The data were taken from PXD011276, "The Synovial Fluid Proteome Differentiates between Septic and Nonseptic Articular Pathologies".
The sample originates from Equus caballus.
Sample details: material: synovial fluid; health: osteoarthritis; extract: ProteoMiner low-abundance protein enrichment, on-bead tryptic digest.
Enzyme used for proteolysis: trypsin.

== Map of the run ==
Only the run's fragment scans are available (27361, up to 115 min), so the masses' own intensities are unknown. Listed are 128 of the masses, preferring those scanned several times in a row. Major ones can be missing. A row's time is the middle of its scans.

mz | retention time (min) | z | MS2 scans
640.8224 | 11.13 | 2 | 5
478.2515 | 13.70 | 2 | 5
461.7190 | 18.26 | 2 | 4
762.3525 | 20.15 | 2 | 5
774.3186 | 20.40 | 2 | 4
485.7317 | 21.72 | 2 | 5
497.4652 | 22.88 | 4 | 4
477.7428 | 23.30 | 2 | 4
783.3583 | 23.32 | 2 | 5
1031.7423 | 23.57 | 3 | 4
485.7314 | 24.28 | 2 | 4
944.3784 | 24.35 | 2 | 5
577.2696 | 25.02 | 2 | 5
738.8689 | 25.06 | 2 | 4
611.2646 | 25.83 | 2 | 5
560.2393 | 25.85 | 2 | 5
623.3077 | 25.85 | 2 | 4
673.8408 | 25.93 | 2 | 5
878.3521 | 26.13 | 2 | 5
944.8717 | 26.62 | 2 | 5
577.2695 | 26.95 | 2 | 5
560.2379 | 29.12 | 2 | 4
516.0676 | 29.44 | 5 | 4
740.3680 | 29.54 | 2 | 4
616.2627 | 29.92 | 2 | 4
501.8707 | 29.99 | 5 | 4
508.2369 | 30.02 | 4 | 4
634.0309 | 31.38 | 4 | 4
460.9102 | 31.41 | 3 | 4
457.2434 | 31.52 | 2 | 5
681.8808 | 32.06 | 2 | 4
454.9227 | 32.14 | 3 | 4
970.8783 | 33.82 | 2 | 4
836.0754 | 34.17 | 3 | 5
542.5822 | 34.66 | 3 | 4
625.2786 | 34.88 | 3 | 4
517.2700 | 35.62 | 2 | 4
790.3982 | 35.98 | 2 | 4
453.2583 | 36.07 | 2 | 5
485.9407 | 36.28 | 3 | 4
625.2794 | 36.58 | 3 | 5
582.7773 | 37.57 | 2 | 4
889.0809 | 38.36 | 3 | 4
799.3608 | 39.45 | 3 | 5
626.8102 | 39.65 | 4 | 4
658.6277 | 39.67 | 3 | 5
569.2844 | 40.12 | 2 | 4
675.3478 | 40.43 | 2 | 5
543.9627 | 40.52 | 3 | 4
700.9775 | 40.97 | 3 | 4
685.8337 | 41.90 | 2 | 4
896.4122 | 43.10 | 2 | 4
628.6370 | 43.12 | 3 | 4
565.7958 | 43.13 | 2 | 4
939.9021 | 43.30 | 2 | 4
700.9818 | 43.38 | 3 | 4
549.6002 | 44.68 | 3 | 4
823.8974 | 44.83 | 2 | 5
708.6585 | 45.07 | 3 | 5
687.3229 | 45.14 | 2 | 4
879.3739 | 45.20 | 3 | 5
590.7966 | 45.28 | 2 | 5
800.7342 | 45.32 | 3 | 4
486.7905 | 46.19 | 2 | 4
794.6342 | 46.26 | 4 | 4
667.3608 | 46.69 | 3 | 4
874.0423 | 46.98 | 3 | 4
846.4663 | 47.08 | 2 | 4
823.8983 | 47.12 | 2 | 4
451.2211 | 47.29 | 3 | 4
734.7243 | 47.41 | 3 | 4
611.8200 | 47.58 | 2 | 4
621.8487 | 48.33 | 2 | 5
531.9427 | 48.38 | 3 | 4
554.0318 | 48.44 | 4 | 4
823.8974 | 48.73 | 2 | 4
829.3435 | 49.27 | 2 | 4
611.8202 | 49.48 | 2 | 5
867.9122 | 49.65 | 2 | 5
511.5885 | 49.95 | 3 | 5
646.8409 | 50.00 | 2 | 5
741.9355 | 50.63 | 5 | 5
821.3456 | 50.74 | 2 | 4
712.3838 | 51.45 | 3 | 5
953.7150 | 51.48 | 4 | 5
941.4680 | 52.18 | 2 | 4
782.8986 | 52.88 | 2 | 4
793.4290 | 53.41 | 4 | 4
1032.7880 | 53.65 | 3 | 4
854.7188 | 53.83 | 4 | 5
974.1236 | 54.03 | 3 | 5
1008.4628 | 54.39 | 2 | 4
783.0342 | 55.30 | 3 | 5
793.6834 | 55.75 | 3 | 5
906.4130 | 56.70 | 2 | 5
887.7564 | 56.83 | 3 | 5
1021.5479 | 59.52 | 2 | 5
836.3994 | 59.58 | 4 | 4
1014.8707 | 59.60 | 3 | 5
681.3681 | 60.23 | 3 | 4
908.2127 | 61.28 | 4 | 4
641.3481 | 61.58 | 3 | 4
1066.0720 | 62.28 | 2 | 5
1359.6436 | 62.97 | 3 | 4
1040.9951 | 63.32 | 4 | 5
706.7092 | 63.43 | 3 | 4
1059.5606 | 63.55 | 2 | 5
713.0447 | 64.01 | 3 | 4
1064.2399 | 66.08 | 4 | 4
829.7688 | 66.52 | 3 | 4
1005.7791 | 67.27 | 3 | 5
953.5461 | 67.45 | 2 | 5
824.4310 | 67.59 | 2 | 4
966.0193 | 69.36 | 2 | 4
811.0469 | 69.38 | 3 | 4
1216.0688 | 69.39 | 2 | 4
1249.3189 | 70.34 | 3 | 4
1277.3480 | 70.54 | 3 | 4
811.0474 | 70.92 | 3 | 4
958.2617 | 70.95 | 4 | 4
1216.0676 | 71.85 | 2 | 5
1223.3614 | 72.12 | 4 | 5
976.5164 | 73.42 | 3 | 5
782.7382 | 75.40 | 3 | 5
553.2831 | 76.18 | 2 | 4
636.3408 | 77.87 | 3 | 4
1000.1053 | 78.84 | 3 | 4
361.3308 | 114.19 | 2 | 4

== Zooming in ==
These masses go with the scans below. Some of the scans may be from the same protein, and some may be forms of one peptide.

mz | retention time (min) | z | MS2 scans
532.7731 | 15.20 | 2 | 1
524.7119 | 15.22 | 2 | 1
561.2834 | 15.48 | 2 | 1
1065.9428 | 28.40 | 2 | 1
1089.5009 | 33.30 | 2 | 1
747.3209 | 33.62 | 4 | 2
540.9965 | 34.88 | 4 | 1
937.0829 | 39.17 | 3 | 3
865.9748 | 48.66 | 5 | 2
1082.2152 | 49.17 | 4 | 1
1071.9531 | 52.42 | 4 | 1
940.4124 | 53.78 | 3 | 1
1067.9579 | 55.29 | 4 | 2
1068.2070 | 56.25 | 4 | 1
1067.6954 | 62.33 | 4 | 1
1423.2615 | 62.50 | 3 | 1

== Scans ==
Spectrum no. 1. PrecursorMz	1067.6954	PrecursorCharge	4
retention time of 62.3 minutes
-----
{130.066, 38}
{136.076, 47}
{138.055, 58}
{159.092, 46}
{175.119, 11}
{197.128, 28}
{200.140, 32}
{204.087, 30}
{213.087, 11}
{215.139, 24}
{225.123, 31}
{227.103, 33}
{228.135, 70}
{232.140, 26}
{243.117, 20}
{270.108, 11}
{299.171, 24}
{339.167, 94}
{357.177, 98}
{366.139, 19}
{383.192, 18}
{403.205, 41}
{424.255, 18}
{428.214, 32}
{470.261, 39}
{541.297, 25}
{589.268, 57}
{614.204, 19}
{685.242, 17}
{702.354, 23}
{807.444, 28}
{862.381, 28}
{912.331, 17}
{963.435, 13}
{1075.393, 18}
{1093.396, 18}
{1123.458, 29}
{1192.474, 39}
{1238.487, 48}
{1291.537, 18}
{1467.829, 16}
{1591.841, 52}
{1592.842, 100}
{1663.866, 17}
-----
Suggested sequence: C[Pyro-carbamidomethyl]FDHAAGTSYVVGETWEKPYQGWMM[Oxidation]VDC[Carbamidomethyl]TC[Carbamidomethyl]LGEGNGR, very low / C[Pyro-carbamidomethyl]FDHAAGTSYVVGETWEKPYQGWM[Oxidation]MVDC[Carbamidomethyl]TC[Carbamidomethyl]LGEGNGR, very low
Same sequence; the site is what is uncertain.
From: Fibronectin (FN1, Q28377), if the peptide is right
Matched peaks (best match): 175.119 (y1); 232.140 (y2); 403.205 (y4); 589.268 (y6); 702.354 (y7); 862.381 (y8); 963.435 (y9); 1123.458 (y10); 1238.487 (y11); 614.204 (b5); 685.242 (b6); 1093.396 (b10); 1192.474 (b11); 1291.537 (b12); 912.331 (b9-18); 1075.393 (b10-18); 357.177 (LGEG internal); 136.076 (imm Y); 159.092 (imm W)

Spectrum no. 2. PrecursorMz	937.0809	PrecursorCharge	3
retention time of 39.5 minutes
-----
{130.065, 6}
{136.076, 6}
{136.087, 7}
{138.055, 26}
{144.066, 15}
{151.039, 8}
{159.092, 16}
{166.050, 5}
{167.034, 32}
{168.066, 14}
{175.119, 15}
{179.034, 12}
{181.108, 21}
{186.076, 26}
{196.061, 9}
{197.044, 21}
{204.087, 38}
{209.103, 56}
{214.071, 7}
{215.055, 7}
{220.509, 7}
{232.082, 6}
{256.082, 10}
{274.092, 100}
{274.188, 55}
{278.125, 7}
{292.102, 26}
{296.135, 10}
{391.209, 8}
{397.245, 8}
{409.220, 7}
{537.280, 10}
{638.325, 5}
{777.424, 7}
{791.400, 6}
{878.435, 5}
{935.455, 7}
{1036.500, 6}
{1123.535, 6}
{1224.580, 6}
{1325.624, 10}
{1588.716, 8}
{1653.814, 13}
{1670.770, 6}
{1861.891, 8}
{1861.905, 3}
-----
Suggested sequence: HASLQTTSTGSGPFTDVR with O-linked sugar of composition HexNAc1Hex1NeuAc2 (+947.323 Da) (unlocalised), fairly high
From: Fibronectin (FN1, Q28377)
Matched peaks: 175.119 (y1); 274.188 (y2); 791.400 (y7); 878.435 (y8); 935.455 (y9); 1036.500 (y10); 1123.535 (y11); 1224.580 (y12); 1325.624 (y13); 1653.814 (y16); 209.103 (b2); 296.135 (b3); 409.220 (b4); 537.280 (b5); 638.325 (b6); 1588.716 (b16); 278.125 (b3-18); 391.209 (b4-18); 1670.770 (b17-17); 181.108 (a2); 138.055 (ox HexNAc fragment); 144.066 (ox HexNAc fragment); 168.066 (ox HexNAc-2H2O); 186.076 (ox HexNAc-H2O); 204.087 (ox HexNAc); 274.092 (ox NeuAc-H2O); 292.102 (ox NeuAc); 1861.905 (Y0)

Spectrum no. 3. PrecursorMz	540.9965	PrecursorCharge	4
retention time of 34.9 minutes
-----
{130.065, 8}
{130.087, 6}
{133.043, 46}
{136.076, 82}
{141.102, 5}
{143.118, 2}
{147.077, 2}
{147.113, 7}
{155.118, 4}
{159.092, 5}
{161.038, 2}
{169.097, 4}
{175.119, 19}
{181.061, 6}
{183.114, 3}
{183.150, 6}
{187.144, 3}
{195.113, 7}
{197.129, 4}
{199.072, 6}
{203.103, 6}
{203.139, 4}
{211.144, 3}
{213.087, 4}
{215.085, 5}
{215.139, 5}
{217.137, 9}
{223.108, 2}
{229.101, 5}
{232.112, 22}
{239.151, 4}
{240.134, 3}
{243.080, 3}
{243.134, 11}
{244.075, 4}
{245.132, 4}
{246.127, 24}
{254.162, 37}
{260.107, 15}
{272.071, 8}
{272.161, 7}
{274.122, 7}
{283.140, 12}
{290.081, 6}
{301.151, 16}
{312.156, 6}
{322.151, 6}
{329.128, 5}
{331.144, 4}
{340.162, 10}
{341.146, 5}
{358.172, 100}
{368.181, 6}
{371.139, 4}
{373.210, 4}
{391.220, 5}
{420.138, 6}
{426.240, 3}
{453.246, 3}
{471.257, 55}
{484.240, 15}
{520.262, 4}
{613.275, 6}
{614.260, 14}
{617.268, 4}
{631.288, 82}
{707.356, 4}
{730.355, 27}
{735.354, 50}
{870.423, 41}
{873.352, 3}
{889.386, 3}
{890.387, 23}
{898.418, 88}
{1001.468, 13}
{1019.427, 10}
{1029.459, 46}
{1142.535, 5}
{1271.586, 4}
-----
Suggested sequence: RPHETGGYMLEC[Carbamidomethyl]VC[Carbamidomethyl]LGN[Ammonia-loss]GK, medium
From: Fibronectin (FN1, Q28377), if the peptide is right
Matched peaks: 147.113 (y1); 301.151 (y3); 358.172 (y4); 471.257 (y5); 631.288 (y6); 730.355 (y7); 890.387 (y8); 1019.427 (y9); 254.162 (b2); 391.220 (b3); 520.262 (b4); 735.354 (b7); 368.181 (b7^2); 898.418 (b8); 1029.459 (b9); 1142.535 (b10); 1271.586 (b11); 130.087 (y1-17); 283.140 (y3-18); 340.162 (y4-18); 341.146 (y4-17); 614.260 (y6-17); 873.352 (y8-17); 373.210 (b3-18); 707.356 (a7); 870.423 (a8); 1001.468 (a9); 215.139 (LE-28 internal); 217.137 (ML-28 internal); 232.112 (C[Carbamidomethyl]V-28 internal); 243.134 (LE internal); 245.132 (ML internal); 246.127 (C[Carbamidomethyl]L-28 internal); 260.107 (C[Carbamidomethyl]V internal); 272.071 (EC[Carbamidomethyl]-18 internal); 274.122 (C[Carbamidomethyl]L internal); 290.081 (EC[Carbamidomethyl] internal); 331.144 (C[Carbamidomethyl]LG internal); 420.138 (C[Carbamidomethyl]VC[Carbamidomethyl] internal); 133.043 (imm C(cam)); 136.076 (imm Y)

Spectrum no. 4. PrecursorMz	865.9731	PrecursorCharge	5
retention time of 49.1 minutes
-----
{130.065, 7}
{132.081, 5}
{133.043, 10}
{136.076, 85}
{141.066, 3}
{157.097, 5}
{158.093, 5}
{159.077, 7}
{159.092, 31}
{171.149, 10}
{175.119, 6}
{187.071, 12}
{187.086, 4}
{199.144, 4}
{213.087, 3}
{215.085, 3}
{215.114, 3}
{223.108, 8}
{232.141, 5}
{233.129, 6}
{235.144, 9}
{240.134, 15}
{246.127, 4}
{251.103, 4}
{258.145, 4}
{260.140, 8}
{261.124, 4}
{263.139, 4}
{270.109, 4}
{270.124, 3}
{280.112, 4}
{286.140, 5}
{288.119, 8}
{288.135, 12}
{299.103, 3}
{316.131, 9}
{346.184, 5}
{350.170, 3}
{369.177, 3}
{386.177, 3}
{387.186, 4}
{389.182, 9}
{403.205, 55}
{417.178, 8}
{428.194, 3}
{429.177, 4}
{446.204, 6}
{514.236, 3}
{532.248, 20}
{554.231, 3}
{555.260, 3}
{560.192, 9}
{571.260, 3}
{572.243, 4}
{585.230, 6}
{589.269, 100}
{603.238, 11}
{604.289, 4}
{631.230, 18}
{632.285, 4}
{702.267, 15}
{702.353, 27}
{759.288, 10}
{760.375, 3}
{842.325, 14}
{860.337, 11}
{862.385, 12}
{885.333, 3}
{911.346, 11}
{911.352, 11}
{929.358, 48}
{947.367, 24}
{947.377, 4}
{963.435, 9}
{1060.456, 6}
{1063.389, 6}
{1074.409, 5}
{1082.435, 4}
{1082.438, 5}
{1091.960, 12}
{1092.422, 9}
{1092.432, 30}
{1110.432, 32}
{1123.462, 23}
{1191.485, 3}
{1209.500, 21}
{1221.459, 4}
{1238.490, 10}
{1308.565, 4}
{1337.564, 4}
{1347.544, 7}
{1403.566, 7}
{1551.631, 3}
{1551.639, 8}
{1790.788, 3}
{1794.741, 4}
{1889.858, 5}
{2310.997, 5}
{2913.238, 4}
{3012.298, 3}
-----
Suggested sequence: unknown

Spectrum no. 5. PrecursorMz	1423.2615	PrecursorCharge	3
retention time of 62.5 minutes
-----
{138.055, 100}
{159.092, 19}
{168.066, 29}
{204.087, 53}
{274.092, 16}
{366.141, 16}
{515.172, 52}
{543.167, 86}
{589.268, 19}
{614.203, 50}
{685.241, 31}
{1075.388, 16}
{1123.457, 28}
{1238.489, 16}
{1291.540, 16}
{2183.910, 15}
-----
Suggested sequence: C[Pyro-carbamidomethyl]FDHAAGTSYVVGETWEKPYQGWM[Oxidation]MVDC[Carbamidomethyl]TC[Carbamidomethyl]LGEGNGR, very low / C[Pyro-carbamidomethyl]FDHAAGTSYVVGETWEKPYQGWMM[Oxidation]VDC[Carbamidomethyl]TC[Carbamidomethyl]LGEGNGR, very low
Same sequence; the site is what is uncertain.
From: Fibronectin (FN1, Q28377), if the peptide is right
Matched peaks (best match): 589.268 (y6); 1123.457 (y10); 1238.489 (y11); 543.167 (b4); 614.203 (b5); 685.241 (b6); 1291.540 (b12); 1075.388 (b10-18); 515.172 (a4); 159.092 (imm W)

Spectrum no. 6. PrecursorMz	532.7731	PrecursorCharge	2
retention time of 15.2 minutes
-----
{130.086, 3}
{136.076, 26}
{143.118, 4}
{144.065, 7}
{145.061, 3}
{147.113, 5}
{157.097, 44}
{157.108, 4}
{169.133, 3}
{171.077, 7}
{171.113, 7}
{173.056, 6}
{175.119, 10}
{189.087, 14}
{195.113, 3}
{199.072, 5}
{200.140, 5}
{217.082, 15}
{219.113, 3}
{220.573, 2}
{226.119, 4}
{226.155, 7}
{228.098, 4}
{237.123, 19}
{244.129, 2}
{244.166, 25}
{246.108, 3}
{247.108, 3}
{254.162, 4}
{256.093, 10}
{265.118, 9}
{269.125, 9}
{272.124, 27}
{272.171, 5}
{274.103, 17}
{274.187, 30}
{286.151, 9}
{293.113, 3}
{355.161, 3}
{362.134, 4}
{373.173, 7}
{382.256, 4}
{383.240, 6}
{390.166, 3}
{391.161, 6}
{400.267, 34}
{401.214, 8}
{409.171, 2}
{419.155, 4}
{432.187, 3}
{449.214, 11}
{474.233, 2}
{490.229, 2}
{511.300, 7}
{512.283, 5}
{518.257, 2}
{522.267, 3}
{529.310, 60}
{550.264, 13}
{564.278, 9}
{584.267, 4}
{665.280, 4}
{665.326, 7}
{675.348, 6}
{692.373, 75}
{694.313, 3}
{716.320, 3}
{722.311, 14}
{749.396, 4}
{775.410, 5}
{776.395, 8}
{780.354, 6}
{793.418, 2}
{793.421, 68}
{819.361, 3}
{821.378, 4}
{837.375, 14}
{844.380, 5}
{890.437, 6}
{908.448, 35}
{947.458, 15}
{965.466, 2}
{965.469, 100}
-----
Suggested sequence: VGDTYERPK, high
From: Fibronectin (FN1, Q28377)
Matched peaks: 147.113 (y1); 244.166 (y2); 400.267 (y3); 529.310 (y4); 692.373 (y5); 793.421 (y6); 908.448 (y7); 965.469 (y8); 157.097 (b2); 272.124 (b3); 373.173 (b4); 665.280 (b6); 821.378 (b7); 130.086 (y1-17); 226.155 (y2-18); 382.256 (y3-18); 383.240 (y3-17); 511.300 (y4-18); 512.283 (y4-17); 675.348 (y5-17); 775.410 (y6-18); 776.395 (y6-17); 890.437 (y7-18); 947.458 (y8-18); 474.233 (y8-18^2); 355.161 (b4-18); 244.129 (a3); 145.061 (GD-28 internal); 173.056 (GD internal); 189.087 (DT-28 internal); 199.072 (DT-18 internal); 217.082 (DT internal); 237.123 (TY-28 internal); 247.108 (TY-18 internal); 254.162 (RP internal); 256.093 (GDT-18 internal); 265.118 (TY internal); 274.103 (GDT internal); 286.151 (ER internal); 293.113 (YE internal); 449.214 (YER internal); 550.264 (TYER internal); 136.076 (imm Y)

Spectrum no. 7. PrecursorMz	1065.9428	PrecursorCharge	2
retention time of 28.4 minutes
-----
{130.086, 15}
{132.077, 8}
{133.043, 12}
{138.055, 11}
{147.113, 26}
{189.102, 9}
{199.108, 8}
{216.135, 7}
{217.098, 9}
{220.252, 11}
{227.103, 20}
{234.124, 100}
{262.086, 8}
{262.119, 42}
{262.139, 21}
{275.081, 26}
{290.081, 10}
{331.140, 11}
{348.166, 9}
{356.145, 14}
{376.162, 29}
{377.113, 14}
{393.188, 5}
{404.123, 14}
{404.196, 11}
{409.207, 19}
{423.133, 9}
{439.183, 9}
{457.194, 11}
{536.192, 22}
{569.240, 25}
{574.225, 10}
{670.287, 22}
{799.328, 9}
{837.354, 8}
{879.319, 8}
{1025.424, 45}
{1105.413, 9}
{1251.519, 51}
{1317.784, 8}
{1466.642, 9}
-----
Suggested sequence: [Carbamidomethyl]-GFNC[Carbamidomethyl]ESKPEPEETC[Carbamidomethyl]FDK, medium
From: Fibronectin (FN1, Q28377), if the peptide is right
Matched peaks: 147.113 (y1); 262.139 (y2); 409.207 (y3); 569.240 (y4); 670.287 (y5); 799.328 (y6); 1025.424 (y8); 1251.519 (y10); 1466.642 (y12); 262.119 (b2); 376.162 (b3); 536.192 (b4); 130.086 (y1-17); 234.124 (a2); 348.166 (a3); 199.108 (PE-28 internal); 216.135 (SK internal); 227.103 (PE internal); 262.086 (TC[Carbamidomethyl] internal); 275.081 (NC[Carbamidomethyl] internal); 290.081 (C[Carbamidomethyl]E internal); 356.145 (EPE internal); 377.113 (C[Carbamidomethyl]ES internal); 404.123 (NC[Carbamidomethyl]E internal); 423.133 (C[Carbamidomethyl]FD internal); 457.194 (PEET internal); 133.043 (imm C(cam))

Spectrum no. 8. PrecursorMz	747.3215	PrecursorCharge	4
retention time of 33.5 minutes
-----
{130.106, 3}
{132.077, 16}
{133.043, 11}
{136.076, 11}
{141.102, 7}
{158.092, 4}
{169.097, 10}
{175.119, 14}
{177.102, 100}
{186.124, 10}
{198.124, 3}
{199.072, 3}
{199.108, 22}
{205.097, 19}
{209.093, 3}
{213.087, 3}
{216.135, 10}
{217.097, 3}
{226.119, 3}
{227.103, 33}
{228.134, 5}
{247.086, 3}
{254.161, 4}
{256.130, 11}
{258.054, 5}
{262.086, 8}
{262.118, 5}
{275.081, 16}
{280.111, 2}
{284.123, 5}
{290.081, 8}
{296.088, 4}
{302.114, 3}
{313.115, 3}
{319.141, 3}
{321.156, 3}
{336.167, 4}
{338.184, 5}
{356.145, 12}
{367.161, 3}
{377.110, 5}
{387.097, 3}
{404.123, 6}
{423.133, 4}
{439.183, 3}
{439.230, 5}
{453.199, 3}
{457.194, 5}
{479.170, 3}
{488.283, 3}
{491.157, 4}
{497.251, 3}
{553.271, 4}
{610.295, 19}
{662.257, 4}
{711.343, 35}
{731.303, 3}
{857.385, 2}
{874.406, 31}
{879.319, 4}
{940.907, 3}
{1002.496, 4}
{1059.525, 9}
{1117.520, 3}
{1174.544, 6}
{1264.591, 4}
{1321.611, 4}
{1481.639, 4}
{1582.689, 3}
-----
Suggested sequence: GFNC[Carbamidomethyl]ESK[Carbamidomethyl]PEPEETC[Carbamidomethyl]FDKYTGNTYR, very low / GFNC[Carbamidomethyl]E[Carbamidomethyl]SKPEPEETC[Carbamidomethyl]FDKYTGNTYR, very low / GFNC[Carbamidomethyl]ESKPE[Carbamidomethyl]PEETC[Carbamidomethyl]FDKYTGNTYR, very low / GFNC[Carbamidomethyl]ESKPEPEETC[Carbamidomethyl]FDK[Carbamidomethyl]YTGNTYR, very low
Same sequence; the site is what is uncertain.
From: Fibronectin (FN1, Q28377), if the peptide is right
Matched peaks (best match): 175.119 (y1); 338.184 (y2); 439.230 (y3); 553.271 (y4); 610.295 (y5); 711.343 (y6); 874.406 (y7); 1002.496 (y8); 1117.520 (y9); 1264.591 (y10); 940.907 (y15^2); 205.097 (b2); 319.141 (b3); 479.170 (b4); 731.303 (b12^2); 158.092 (y1-17); 321.156 (y2-17); 857.385 (y7-17); 302.114 (b3-17); 177.102 (a2); 199.108 (PE-28 internal); 209.093 (PE-18 internal); 227.103 (PE internal); 247.086 (NC[Carbamidomethyl]-28 internal); 262.086 (TC[Carbamidomethyl] internal); 262.118 (FN internal); 275.081 (NC[Carbamidomethyl] internal); 290.081 (C[Carbamidomethyl]E internal); 356.145 (EPE internal); 377.110 (C[Carbamidomethyl]ES internal); 404.123 (NC[Carbamidomethyl]E internal); 423.133 (C[Carbamidomethyl]FD internal); 453.199 (PEPE internal); 457.194 (PEET internal); 491.157 (NC[Carbamidomethyl]ES internal); 133.043 (imm C(cam)); 136.076 (imm Y)

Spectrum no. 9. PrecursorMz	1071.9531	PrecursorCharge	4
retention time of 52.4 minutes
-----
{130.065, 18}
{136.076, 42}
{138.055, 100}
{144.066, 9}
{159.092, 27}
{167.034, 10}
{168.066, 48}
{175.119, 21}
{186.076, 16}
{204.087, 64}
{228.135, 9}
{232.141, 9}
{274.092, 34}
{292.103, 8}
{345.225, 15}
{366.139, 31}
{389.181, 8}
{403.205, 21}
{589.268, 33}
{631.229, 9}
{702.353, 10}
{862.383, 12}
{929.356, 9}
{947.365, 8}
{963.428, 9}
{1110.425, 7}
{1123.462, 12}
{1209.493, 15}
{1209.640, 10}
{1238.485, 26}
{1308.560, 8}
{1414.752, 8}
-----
Suggested sequence: C[Carbamidomethyl]FDHAAGTSYVVGETWEKPYQGWMM[Oxidation]VDC[Carbamidomethyl]TC[Carbamidomethyl]LGEGNGR, low / C[Carbamidomethyl]FDHAAGTSYVVGETWEKPYQGWM[Oxidation]MVDC[Carbamidomethyl]TC[Carbamidomethyl]LGEGNGR, low
Same sequence; the site is what is uncertain.
From: Fibronectin (FN1, Q28377)
Matched peaks (best match): 175.119 (y1); 232.141 (y2); 403.205 (y4); 589.268 (y6); 702.353 (y7); 862.383 (y8); 963.428 (y9); 1123.462 (y10); 1238.485 (y11); 631.229 (b5); 947.365 (b9); 1110.425 (b10); 1209.493 (b11); 1308.560 (b12); 929.356 (b9-18); 389.181 (PYQ internal); 136.076 (imm Y); 159.092 (imm W)

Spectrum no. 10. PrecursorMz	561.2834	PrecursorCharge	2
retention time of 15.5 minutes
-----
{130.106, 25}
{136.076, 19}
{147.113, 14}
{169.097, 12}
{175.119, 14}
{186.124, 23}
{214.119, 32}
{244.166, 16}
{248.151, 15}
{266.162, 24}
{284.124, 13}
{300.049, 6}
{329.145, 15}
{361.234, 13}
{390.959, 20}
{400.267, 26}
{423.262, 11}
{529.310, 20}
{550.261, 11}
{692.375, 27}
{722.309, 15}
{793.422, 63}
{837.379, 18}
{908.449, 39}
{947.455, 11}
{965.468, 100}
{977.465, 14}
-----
Relative to scan 6, this peptide measures about 57.02 Da heavier. Recurring here: that scan's y1, y2, y3, y4, y5, y6, y7 and y8. Moved by the same mass: that scan's b2 to 214.119, b3 to 329.145.
Suggested sequence: [Carbamidomethyl]-VGDTYERPK, medium
From: Fibronectin (FN1, Q28377), if the peptide is right
Matched peaks: 147.113 (y1); 244.166 (y2); 400.267 (y3); 529.310 (y4); 692.375 (y5); 793.422 (y6); 908.449 (y7); 965.468 (y8); 214.119 (b2); 329.145 (b3); 947.455 (y8-18); 186.124 (a2); 550.261 (TYER internal); 136.076 (imm Y)

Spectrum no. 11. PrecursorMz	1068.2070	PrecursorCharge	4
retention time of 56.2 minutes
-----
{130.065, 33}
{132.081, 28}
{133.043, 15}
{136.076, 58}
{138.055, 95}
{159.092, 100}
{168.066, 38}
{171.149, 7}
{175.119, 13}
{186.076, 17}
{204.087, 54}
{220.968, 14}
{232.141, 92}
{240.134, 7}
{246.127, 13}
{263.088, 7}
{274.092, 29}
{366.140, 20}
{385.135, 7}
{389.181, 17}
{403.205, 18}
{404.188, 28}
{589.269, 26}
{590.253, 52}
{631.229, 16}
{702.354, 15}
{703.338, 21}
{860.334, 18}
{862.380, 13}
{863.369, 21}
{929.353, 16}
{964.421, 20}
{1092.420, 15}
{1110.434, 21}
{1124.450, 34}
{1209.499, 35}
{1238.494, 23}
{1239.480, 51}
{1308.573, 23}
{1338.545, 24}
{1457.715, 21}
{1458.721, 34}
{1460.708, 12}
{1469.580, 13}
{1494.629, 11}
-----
Suggested sequence: C[Carbamidomethyl]FDHAAGTSYVVGETWEKPYQGWMMVDC[Carbamidomethyl]TC[Carbamidomethyl]LGEGN[Deamidated]GR, fairly high
From: Fibronectin (FN1, Q28377)
Matched peaks: 175.119 (y1); 232.141 (y2); 404.188 (y4); 590.253 (y6); 703.338 (y7); 863.369 (y8); 964.421 (y9); 1124.450 (y10); 1239.480 (y11); 1338.545 (y12); 1469.580 (y13); 631.229 (b5); 860.334 (b8); 1110.434 (b10); 1209.499 (b11); 1308.573 (b12); 1494.629 (b14); 929.353 (b9-18); 1092.420 (b10-18); 133.043 (a1); 263.088 (MM internal); 389.181 (PYQ internal); 136.076 (imm Y); 159.092 (imm W)

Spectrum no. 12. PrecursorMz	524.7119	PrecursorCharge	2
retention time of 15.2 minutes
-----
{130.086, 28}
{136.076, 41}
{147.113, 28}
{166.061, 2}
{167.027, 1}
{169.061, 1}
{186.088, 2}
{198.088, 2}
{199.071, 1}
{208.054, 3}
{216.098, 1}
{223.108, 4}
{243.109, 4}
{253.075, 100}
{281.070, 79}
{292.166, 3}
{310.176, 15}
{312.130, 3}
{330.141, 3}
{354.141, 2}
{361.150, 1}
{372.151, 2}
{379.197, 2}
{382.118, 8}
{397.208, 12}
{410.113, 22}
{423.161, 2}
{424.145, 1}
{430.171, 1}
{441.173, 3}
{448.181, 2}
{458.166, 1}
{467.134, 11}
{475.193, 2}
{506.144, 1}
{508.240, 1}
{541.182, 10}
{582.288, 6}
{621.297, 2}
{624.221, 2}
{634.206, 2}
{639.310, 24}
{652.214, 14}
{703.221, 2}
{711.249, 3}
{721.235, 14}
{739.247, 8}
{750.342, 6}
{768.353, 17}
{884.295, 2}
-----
Suggested sequence: C[Pyro-carbamidomethyl]HEGGQSYK, medium
From: Fibronectin (FN1, Q28377), if the peptide is right
Matched peaks: 147.113 (y1); 310.176 (y2); 397.208 (y3); 582.288 (y5); 639.310 (y6); 768.353 (y7); 281.070 (b2); 410.113 (b3); 467.134 (b4); 652.214 (b6); 739.247 (b7); 130.086 (y1-17); 292.166 (y2-18); 379.197 (y3-18); 508.240 (y4-17); 621.297 (y6-18); 750.342 (y7-18); 506.144 (b5-18); 634.206 (b6-18); 721.235 (b7-18); 884.295 (b8-18); 253.075 (a2); 382.118 (a3); 624.221 (a6); 711.249 (a7); 186.088 (GQ internal); 198.088 (QS-18 internal); 216.098 (QS internal); 243.109 (GGQ internal); 330.141 (GGQS internal); 372.151 (EGGQ internal); 136.076 (imm Y)

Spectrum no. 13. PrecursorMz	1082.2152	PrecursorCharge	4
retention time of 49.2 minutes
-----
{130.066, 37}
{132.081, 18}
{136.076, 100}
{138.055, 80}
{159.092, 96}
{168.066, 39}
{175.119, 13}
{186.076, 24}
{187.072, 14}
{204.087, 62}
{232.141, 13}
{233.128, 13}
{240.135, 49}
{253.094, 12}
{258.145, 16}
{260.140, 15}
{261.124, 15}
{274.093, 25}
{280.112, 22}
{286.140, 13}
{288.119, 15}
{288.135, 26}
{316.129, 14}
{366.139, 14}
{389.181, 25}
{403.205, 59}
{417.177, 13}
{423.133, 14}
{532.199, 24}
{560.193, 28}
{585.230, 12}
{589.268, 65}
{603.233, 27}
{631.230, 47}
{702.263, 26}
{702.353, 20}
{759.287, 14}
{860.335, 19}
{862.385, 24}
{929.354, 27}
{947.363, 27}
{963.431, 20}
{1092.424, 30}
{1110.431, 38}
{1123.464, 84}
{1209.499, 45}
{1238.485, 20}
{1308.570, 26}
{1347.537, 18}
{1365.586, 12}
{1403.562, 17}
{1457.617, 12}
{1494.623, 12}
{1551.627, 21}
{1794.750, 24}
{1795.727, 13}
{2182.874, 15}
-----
Suggested sequence: unidentified

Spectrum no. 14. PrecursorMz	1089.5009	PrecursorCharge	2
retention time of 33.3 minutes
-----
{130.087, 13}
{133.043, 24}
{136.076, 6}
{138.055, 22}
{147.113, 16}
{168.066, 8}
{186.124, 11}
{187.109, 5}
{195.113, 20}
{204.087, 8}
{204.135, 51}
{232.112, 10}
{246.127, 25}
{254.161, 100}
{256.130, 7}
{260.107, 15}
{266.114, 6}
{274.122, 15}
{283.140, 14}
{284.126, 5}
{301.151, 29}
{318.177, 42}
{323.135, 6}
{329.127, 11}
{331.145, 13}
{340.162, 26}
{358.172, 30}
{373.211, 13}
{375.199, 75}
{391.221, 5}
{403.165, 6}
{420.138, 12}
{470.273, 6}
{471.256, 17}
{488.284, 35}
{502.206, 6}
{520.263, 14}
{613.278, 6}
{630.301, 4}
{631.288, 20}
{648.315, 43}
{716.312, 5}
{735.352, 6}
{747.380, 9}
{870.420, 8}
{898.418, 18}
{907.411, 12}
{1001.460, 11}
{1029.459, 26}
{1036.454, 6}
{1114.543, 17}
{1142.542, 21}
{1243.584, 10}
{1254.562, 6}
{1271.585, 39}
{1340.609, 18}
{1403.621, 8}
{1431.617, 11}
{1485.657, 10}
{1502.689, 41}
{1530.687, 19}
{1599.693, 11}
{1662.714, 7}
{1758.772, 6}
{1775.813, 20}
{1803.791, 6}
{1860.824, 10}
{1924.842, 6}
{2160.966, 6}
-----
Suggested sequence: RPHETGGYMLEC[Carbamidomethyl]VC[Carbamidomethyl]LGNGK, high
From: Fibronectin (FN1, Q28377)
Matched peaks: 147.113 (y1); 204.135 (y2); 318.177 (y3); 375.199 (y4); 488.284 (y5); 648.315 (y6); 747.380 (y7); 907.411 (y8); 1036.454 (y9); 1924.842 (y17); 254.161 (b2); 391.221 (b3); 520.263 (b4); 735.352 (b7); 898.418 (b8); 1029.459 (b9); 1142.542 (b10); 1271.585 (b11); 1431.617 (b12); 716.312 (b12^2); 1530.687 (b13); 1803.791 (b15); 1860.824 (b16); 130.087 (y1-17); 186.124 (y2-18); 187.109 (y2-17); 301.151 (y3-17); 358.172 (y4-17); 471.256 (y5-17); 631.288 (y6-17); 373.211 (b3-18); 1254.562 (b11-17); 870.420 (a8); 1001.460 (a9); 1114.543 (a10); 1243.584 (a11); 1403.621 (a12); 1502.689 (a13); 1775.813 (a15); 232.112 (C[Carbamidomethyl]V-28 internal); 246.127 (C[Carbamidomethyl]L-28 internal); 260.107 (C[Carbamidomethyl]V internal); 274.122 (C[Carbamidomethyl]L internal); 331.145 (C[Carbamidomethyl]LG internal); 403.165 (LEC[Carbamidomethyl] internal); 420.138 (C[Carbamidomethyl]VC[Carbamidomethyl] internal); 133.043 (imm C(cam)); 136.076 (imm Y)

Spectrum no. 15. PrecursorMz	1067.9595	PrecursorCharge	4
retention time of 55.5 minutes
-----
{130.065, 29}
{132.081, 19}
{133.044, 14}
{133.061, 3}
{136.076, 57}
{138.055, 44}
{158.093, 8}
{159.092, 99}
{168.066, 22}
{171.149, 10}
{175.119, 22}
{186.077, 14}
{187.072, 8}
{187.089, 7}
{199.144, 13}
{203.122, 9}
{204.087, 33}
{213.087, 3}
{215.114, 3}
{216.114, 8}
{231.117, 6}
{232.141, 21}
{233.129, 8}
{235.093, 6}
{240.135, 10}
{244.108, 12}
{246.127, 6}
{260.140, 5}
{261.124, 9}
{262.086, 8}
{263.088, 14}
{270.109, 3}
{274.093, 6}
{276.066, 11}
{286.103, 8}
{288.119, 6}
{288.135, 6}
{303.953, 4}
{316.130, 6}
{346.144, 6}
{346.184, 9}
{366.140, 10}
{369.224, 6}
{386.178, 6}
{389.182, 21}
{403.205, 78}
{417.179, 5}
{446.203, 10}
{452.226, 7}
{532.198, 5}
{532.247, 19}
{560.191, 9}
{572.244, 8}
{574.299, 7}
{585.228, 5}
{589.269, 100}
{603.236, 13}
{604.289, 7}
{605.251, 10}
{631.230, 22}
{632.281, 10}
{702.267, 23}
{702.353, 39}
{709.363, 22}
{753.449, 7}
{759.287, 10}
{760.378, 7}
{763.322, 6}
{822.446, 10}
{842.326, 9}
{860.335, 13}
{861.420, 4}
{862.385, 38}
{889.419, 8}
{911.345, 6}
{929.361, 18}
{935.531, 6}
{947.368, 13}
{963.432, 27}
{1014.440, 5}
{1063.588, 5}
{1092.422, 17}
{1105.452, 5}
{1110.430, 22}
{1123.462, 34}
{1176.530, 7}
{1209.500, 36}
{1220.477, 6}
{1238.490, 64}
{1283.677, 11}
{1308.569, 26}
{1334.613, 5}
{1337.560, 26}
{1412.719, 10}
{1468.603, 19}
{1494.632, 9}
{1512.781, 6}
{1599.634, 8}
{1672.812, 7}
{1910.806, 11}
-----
Compared with scan 11, this peptide measures about 0.99 Da lighter. Recurring here: scan 11's b5, b8, b10, b11, b12, b14, y1 and y2. Shifted by that mass: scan 11's y4 to 403.205, y6 to 589.269, y7 to 702.353, y8 to 862.385, y9 to 963.432.
Suggested sequence: C[Carbamidomethyl]FDHAAGTSYVVGETWEKPYQGWMMVDC[Carbamidomethyl]TC[Carbamidomethyl]LGEGNGR, high
From: Fibronectin (FN1, Q28377)
Matched peaks: 175.119 (y1); 232.141 (y2); 346.184 (y3); 403.205 (y4); 532.247 (y5); 589.269 (y6); 702.353 (y7); 862.385 (y8); 963.432 (y9); 1123.462 (y10); 1238.490 (y11); 1337.560 (y12); 1468.603 (y13); 1599.634 (y14); 560.191 (b4); 631.230 (b5); 702.267 (b6); 759.287 (b7); 860.335 (b8); 947.368 (b9); 1110.430 (b10); 1209.500 (b11); 605.251 (b11^2); 1308.569 (b12); 1494.632 (b14); 1910.806 (b17); 158.093 (y1-17); 215.114 (y2-17); 386.178 (y4-17); 572.244 (y6-17); 1105.452 (y10-18); 1220.477 (y11-18); 842.326 (b8-18); 929.361 (b9-18); 1092.422 (b10-18); 133.044 (a1); 532.198 (a4); 603.236 (a5); 171.149 (VV-28 internal); 187.072 (GE internal); 199.144 (VV internal); 203.122 (MV-28 internal); 216.114 (GW-28 internal); 231.117 (MV internal); 233.129 (PY-28 internal); 235.093 (MM-28 internal); 244.108 (GW internal); 260.140 (TW-28 internal); 261.124 (PY internal); 262.086 (C[Carbamidomethyl]T internal); 263.088 (MM internal); 270.109 (GET-18 internal); 276.066 (DC[Carbamidomethyl] internal); 288.119 (GET internal); 288.135 (TW internal); 316.130 (WE internal); 346.144 (MVD internal); 389.182 (PYQ internal); 417.179 (ETW internal); 446.203 (PYQG internal); 632.281 (PYQGW internal); 763.322 (PYQGWM internal); 136.076 (imm Y); 159.092 (imm W)

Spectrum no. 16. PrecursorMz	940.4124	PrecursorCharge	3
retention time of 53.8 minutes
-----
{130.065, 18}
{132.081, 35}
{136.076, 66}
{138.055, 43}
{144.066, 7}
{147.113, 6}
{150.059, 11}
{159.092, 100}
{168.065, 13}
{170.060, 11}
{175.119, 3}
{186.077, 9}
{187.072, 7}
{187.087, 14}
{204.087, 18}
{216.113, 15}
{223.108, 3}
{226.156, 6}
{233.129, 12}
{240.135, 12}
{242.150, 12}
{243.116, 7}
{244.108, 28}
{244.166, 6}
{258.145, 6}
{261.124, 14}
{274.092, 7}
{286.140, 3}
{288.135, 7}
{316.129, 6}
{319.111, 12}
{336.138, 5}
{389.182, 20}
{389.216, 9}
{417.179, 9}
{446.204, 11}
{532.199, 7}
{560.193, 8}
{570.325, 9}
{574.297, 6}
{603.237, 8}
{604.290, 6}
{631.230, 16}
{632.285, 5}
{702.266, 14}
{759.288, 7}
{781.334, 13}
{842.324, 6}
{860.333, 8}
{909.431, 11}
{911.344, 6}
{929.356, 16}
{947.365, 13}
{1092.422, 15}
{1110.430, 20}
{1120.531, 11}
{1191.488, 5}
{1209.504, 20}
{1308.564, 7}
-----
Compared with scan 15, this peptide measures about 1449.59 Da lighter. Shared peaks include that scan's b5, b6, b7, b8, b9, b10, b11 and b12.
Suggested sequence: C[Carbamidomethyl]FDHAAGTSYVVGETWEKPYQGWM, high
From: Fibronectin (FN1, Q28377)
Matched peaks: 150.059 (y1); 336.138 (y2); 781.334 (y6); 909.431 (y7); 560.193 (b4); 631.230 (b5); 702.266 (b6); 759.288 (b7); 860.333 (b8); 947.365 (b9); 1110.430 (b10); 1209.504 (b11); 1308.564 (b12); 842.324 (b8-18); 929.356 (b9-18); 1092.422 (b10-18); 1191.488 (b11-18); 532.199 (a4); 603.237 (a5); 187.072 (GE internal); 216.113 (GW-28 internal); 226.156 (KP internal); 233.129 (PY-28 internal); 240.135 (EK-18 internal); 244.108 (GW internal); 258.145 (EK internal); 261.124 (PY internal); 286.140 (VGE internal); 288.135 (TW internal); 316.129 (WE internal); 389.182 (PYQ internal); 389.216 (KPY internal); 417.179 (ETW internal); 446.204 (PYQG internal); 632.285 (PYQGW internal); 136.076 (imm Y); 159.092 (imm W)

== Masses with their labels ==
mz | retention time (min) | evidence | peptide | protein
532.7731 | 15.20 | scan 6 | VGDTYERPK | FN1
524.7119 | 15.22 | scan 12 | C[Pyro-carbamidomethyl]HEGGQSYK (uncertain) | FN1, if the peptide is right
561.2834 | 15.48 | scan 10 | [Carbamidomethyl]-VGDTYERPK (uncertain) | FN1, if the peptide is right
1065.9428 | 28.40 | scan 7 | [Carbamidomethyl]-GFNC[Carbamidomethyl]ESKPEPEETC[Carbamidomethyl]FDK (uncertain) | FN1, if the peptide is right
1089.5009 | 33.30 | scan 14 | RPHETGGYMLEC[Carbamidomethyl]VC[Carbamidomethyl]LGNGK | FN1
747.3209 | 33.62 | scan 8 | GFNC[Carbamidomethyl]ESK[Carbamidomethyl]PEPEETC[Carbamidomethyl]FDKYTGNTYR (only a guess) | FN1, if the peptide is right
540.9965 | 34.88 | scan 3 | RPHETGGYMLEC[Carbamidomethyl]VC[Carbamidomethyl]LGN[Ammonia-loss]GK (uncertain) | FN1, if the peptide is right
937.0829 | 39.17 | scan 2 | HASLQTTSTGSGPFTDVR, carrying O-linked sugar of composition HexNAc1Hex1NeuAc2 (+947.323 Da) at an undetermined site | FN1
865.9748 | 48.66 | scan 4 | unlabelled | -
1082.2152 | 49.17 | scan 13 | unlabelled | -
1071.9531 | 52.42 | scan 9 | C[Carbamidomethyl]FDHAAGTSYVVGETWEKPYQGWMM[Oxidation]VDC[Carbamidomethyl]TC[Carbamidomethyl]LGEGNGR (site uncertain) | FN1
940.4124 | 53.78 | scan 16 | C[Carbamidomethyl]FDHAAGTSYVVGETWEKPYQGWM | FN1
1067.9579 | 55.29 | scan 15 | C[Carbamidomethyl]FDHAAGTSYVVGETWEKPYQGWMMVDC[Carbamidomethyl]TC[Carbamidomethyl]LGEGNGR | FN1
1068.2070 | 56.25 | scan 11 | C[Carbamidomethyl]FDHAAGTSYVVGETWEKPYQGWMMVDC[Carbamidomethyl]TC[Carbamidomethyl]LGEGN[Deamidated]GR | FN1
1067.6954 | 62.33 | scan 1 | C[Pyro-carbamidomethyl]FDHAAGTSYVVGETWEKPYQGWMM[Oxidation]VDC[Carbamidomethyl]TC[Carbamidomethyl]LGEGNGR (only a guess) | FN1, if the peptide is right
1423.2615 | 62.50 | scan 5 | C[Pyro-carbamidomethyl]FDHAAGTSYVVGETWEKPYQGWM[Oxidation]MVDC[Carbamidomethyl]TC[Carbamidomethyl]LGEGNGR (only a guess) | FN1, if the peptide is right

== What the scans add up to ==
- Scans 2, 6, 9, 11, 14, 15 and 16: 5 peptides of Fibronectin (FN1, Q28377). These scans cover residues 108-116, 156-174, 186-222 and 273-290 of its 2477 residues. Scans 1, 3, 5, 7, 8, 10 and 12 may belong here too.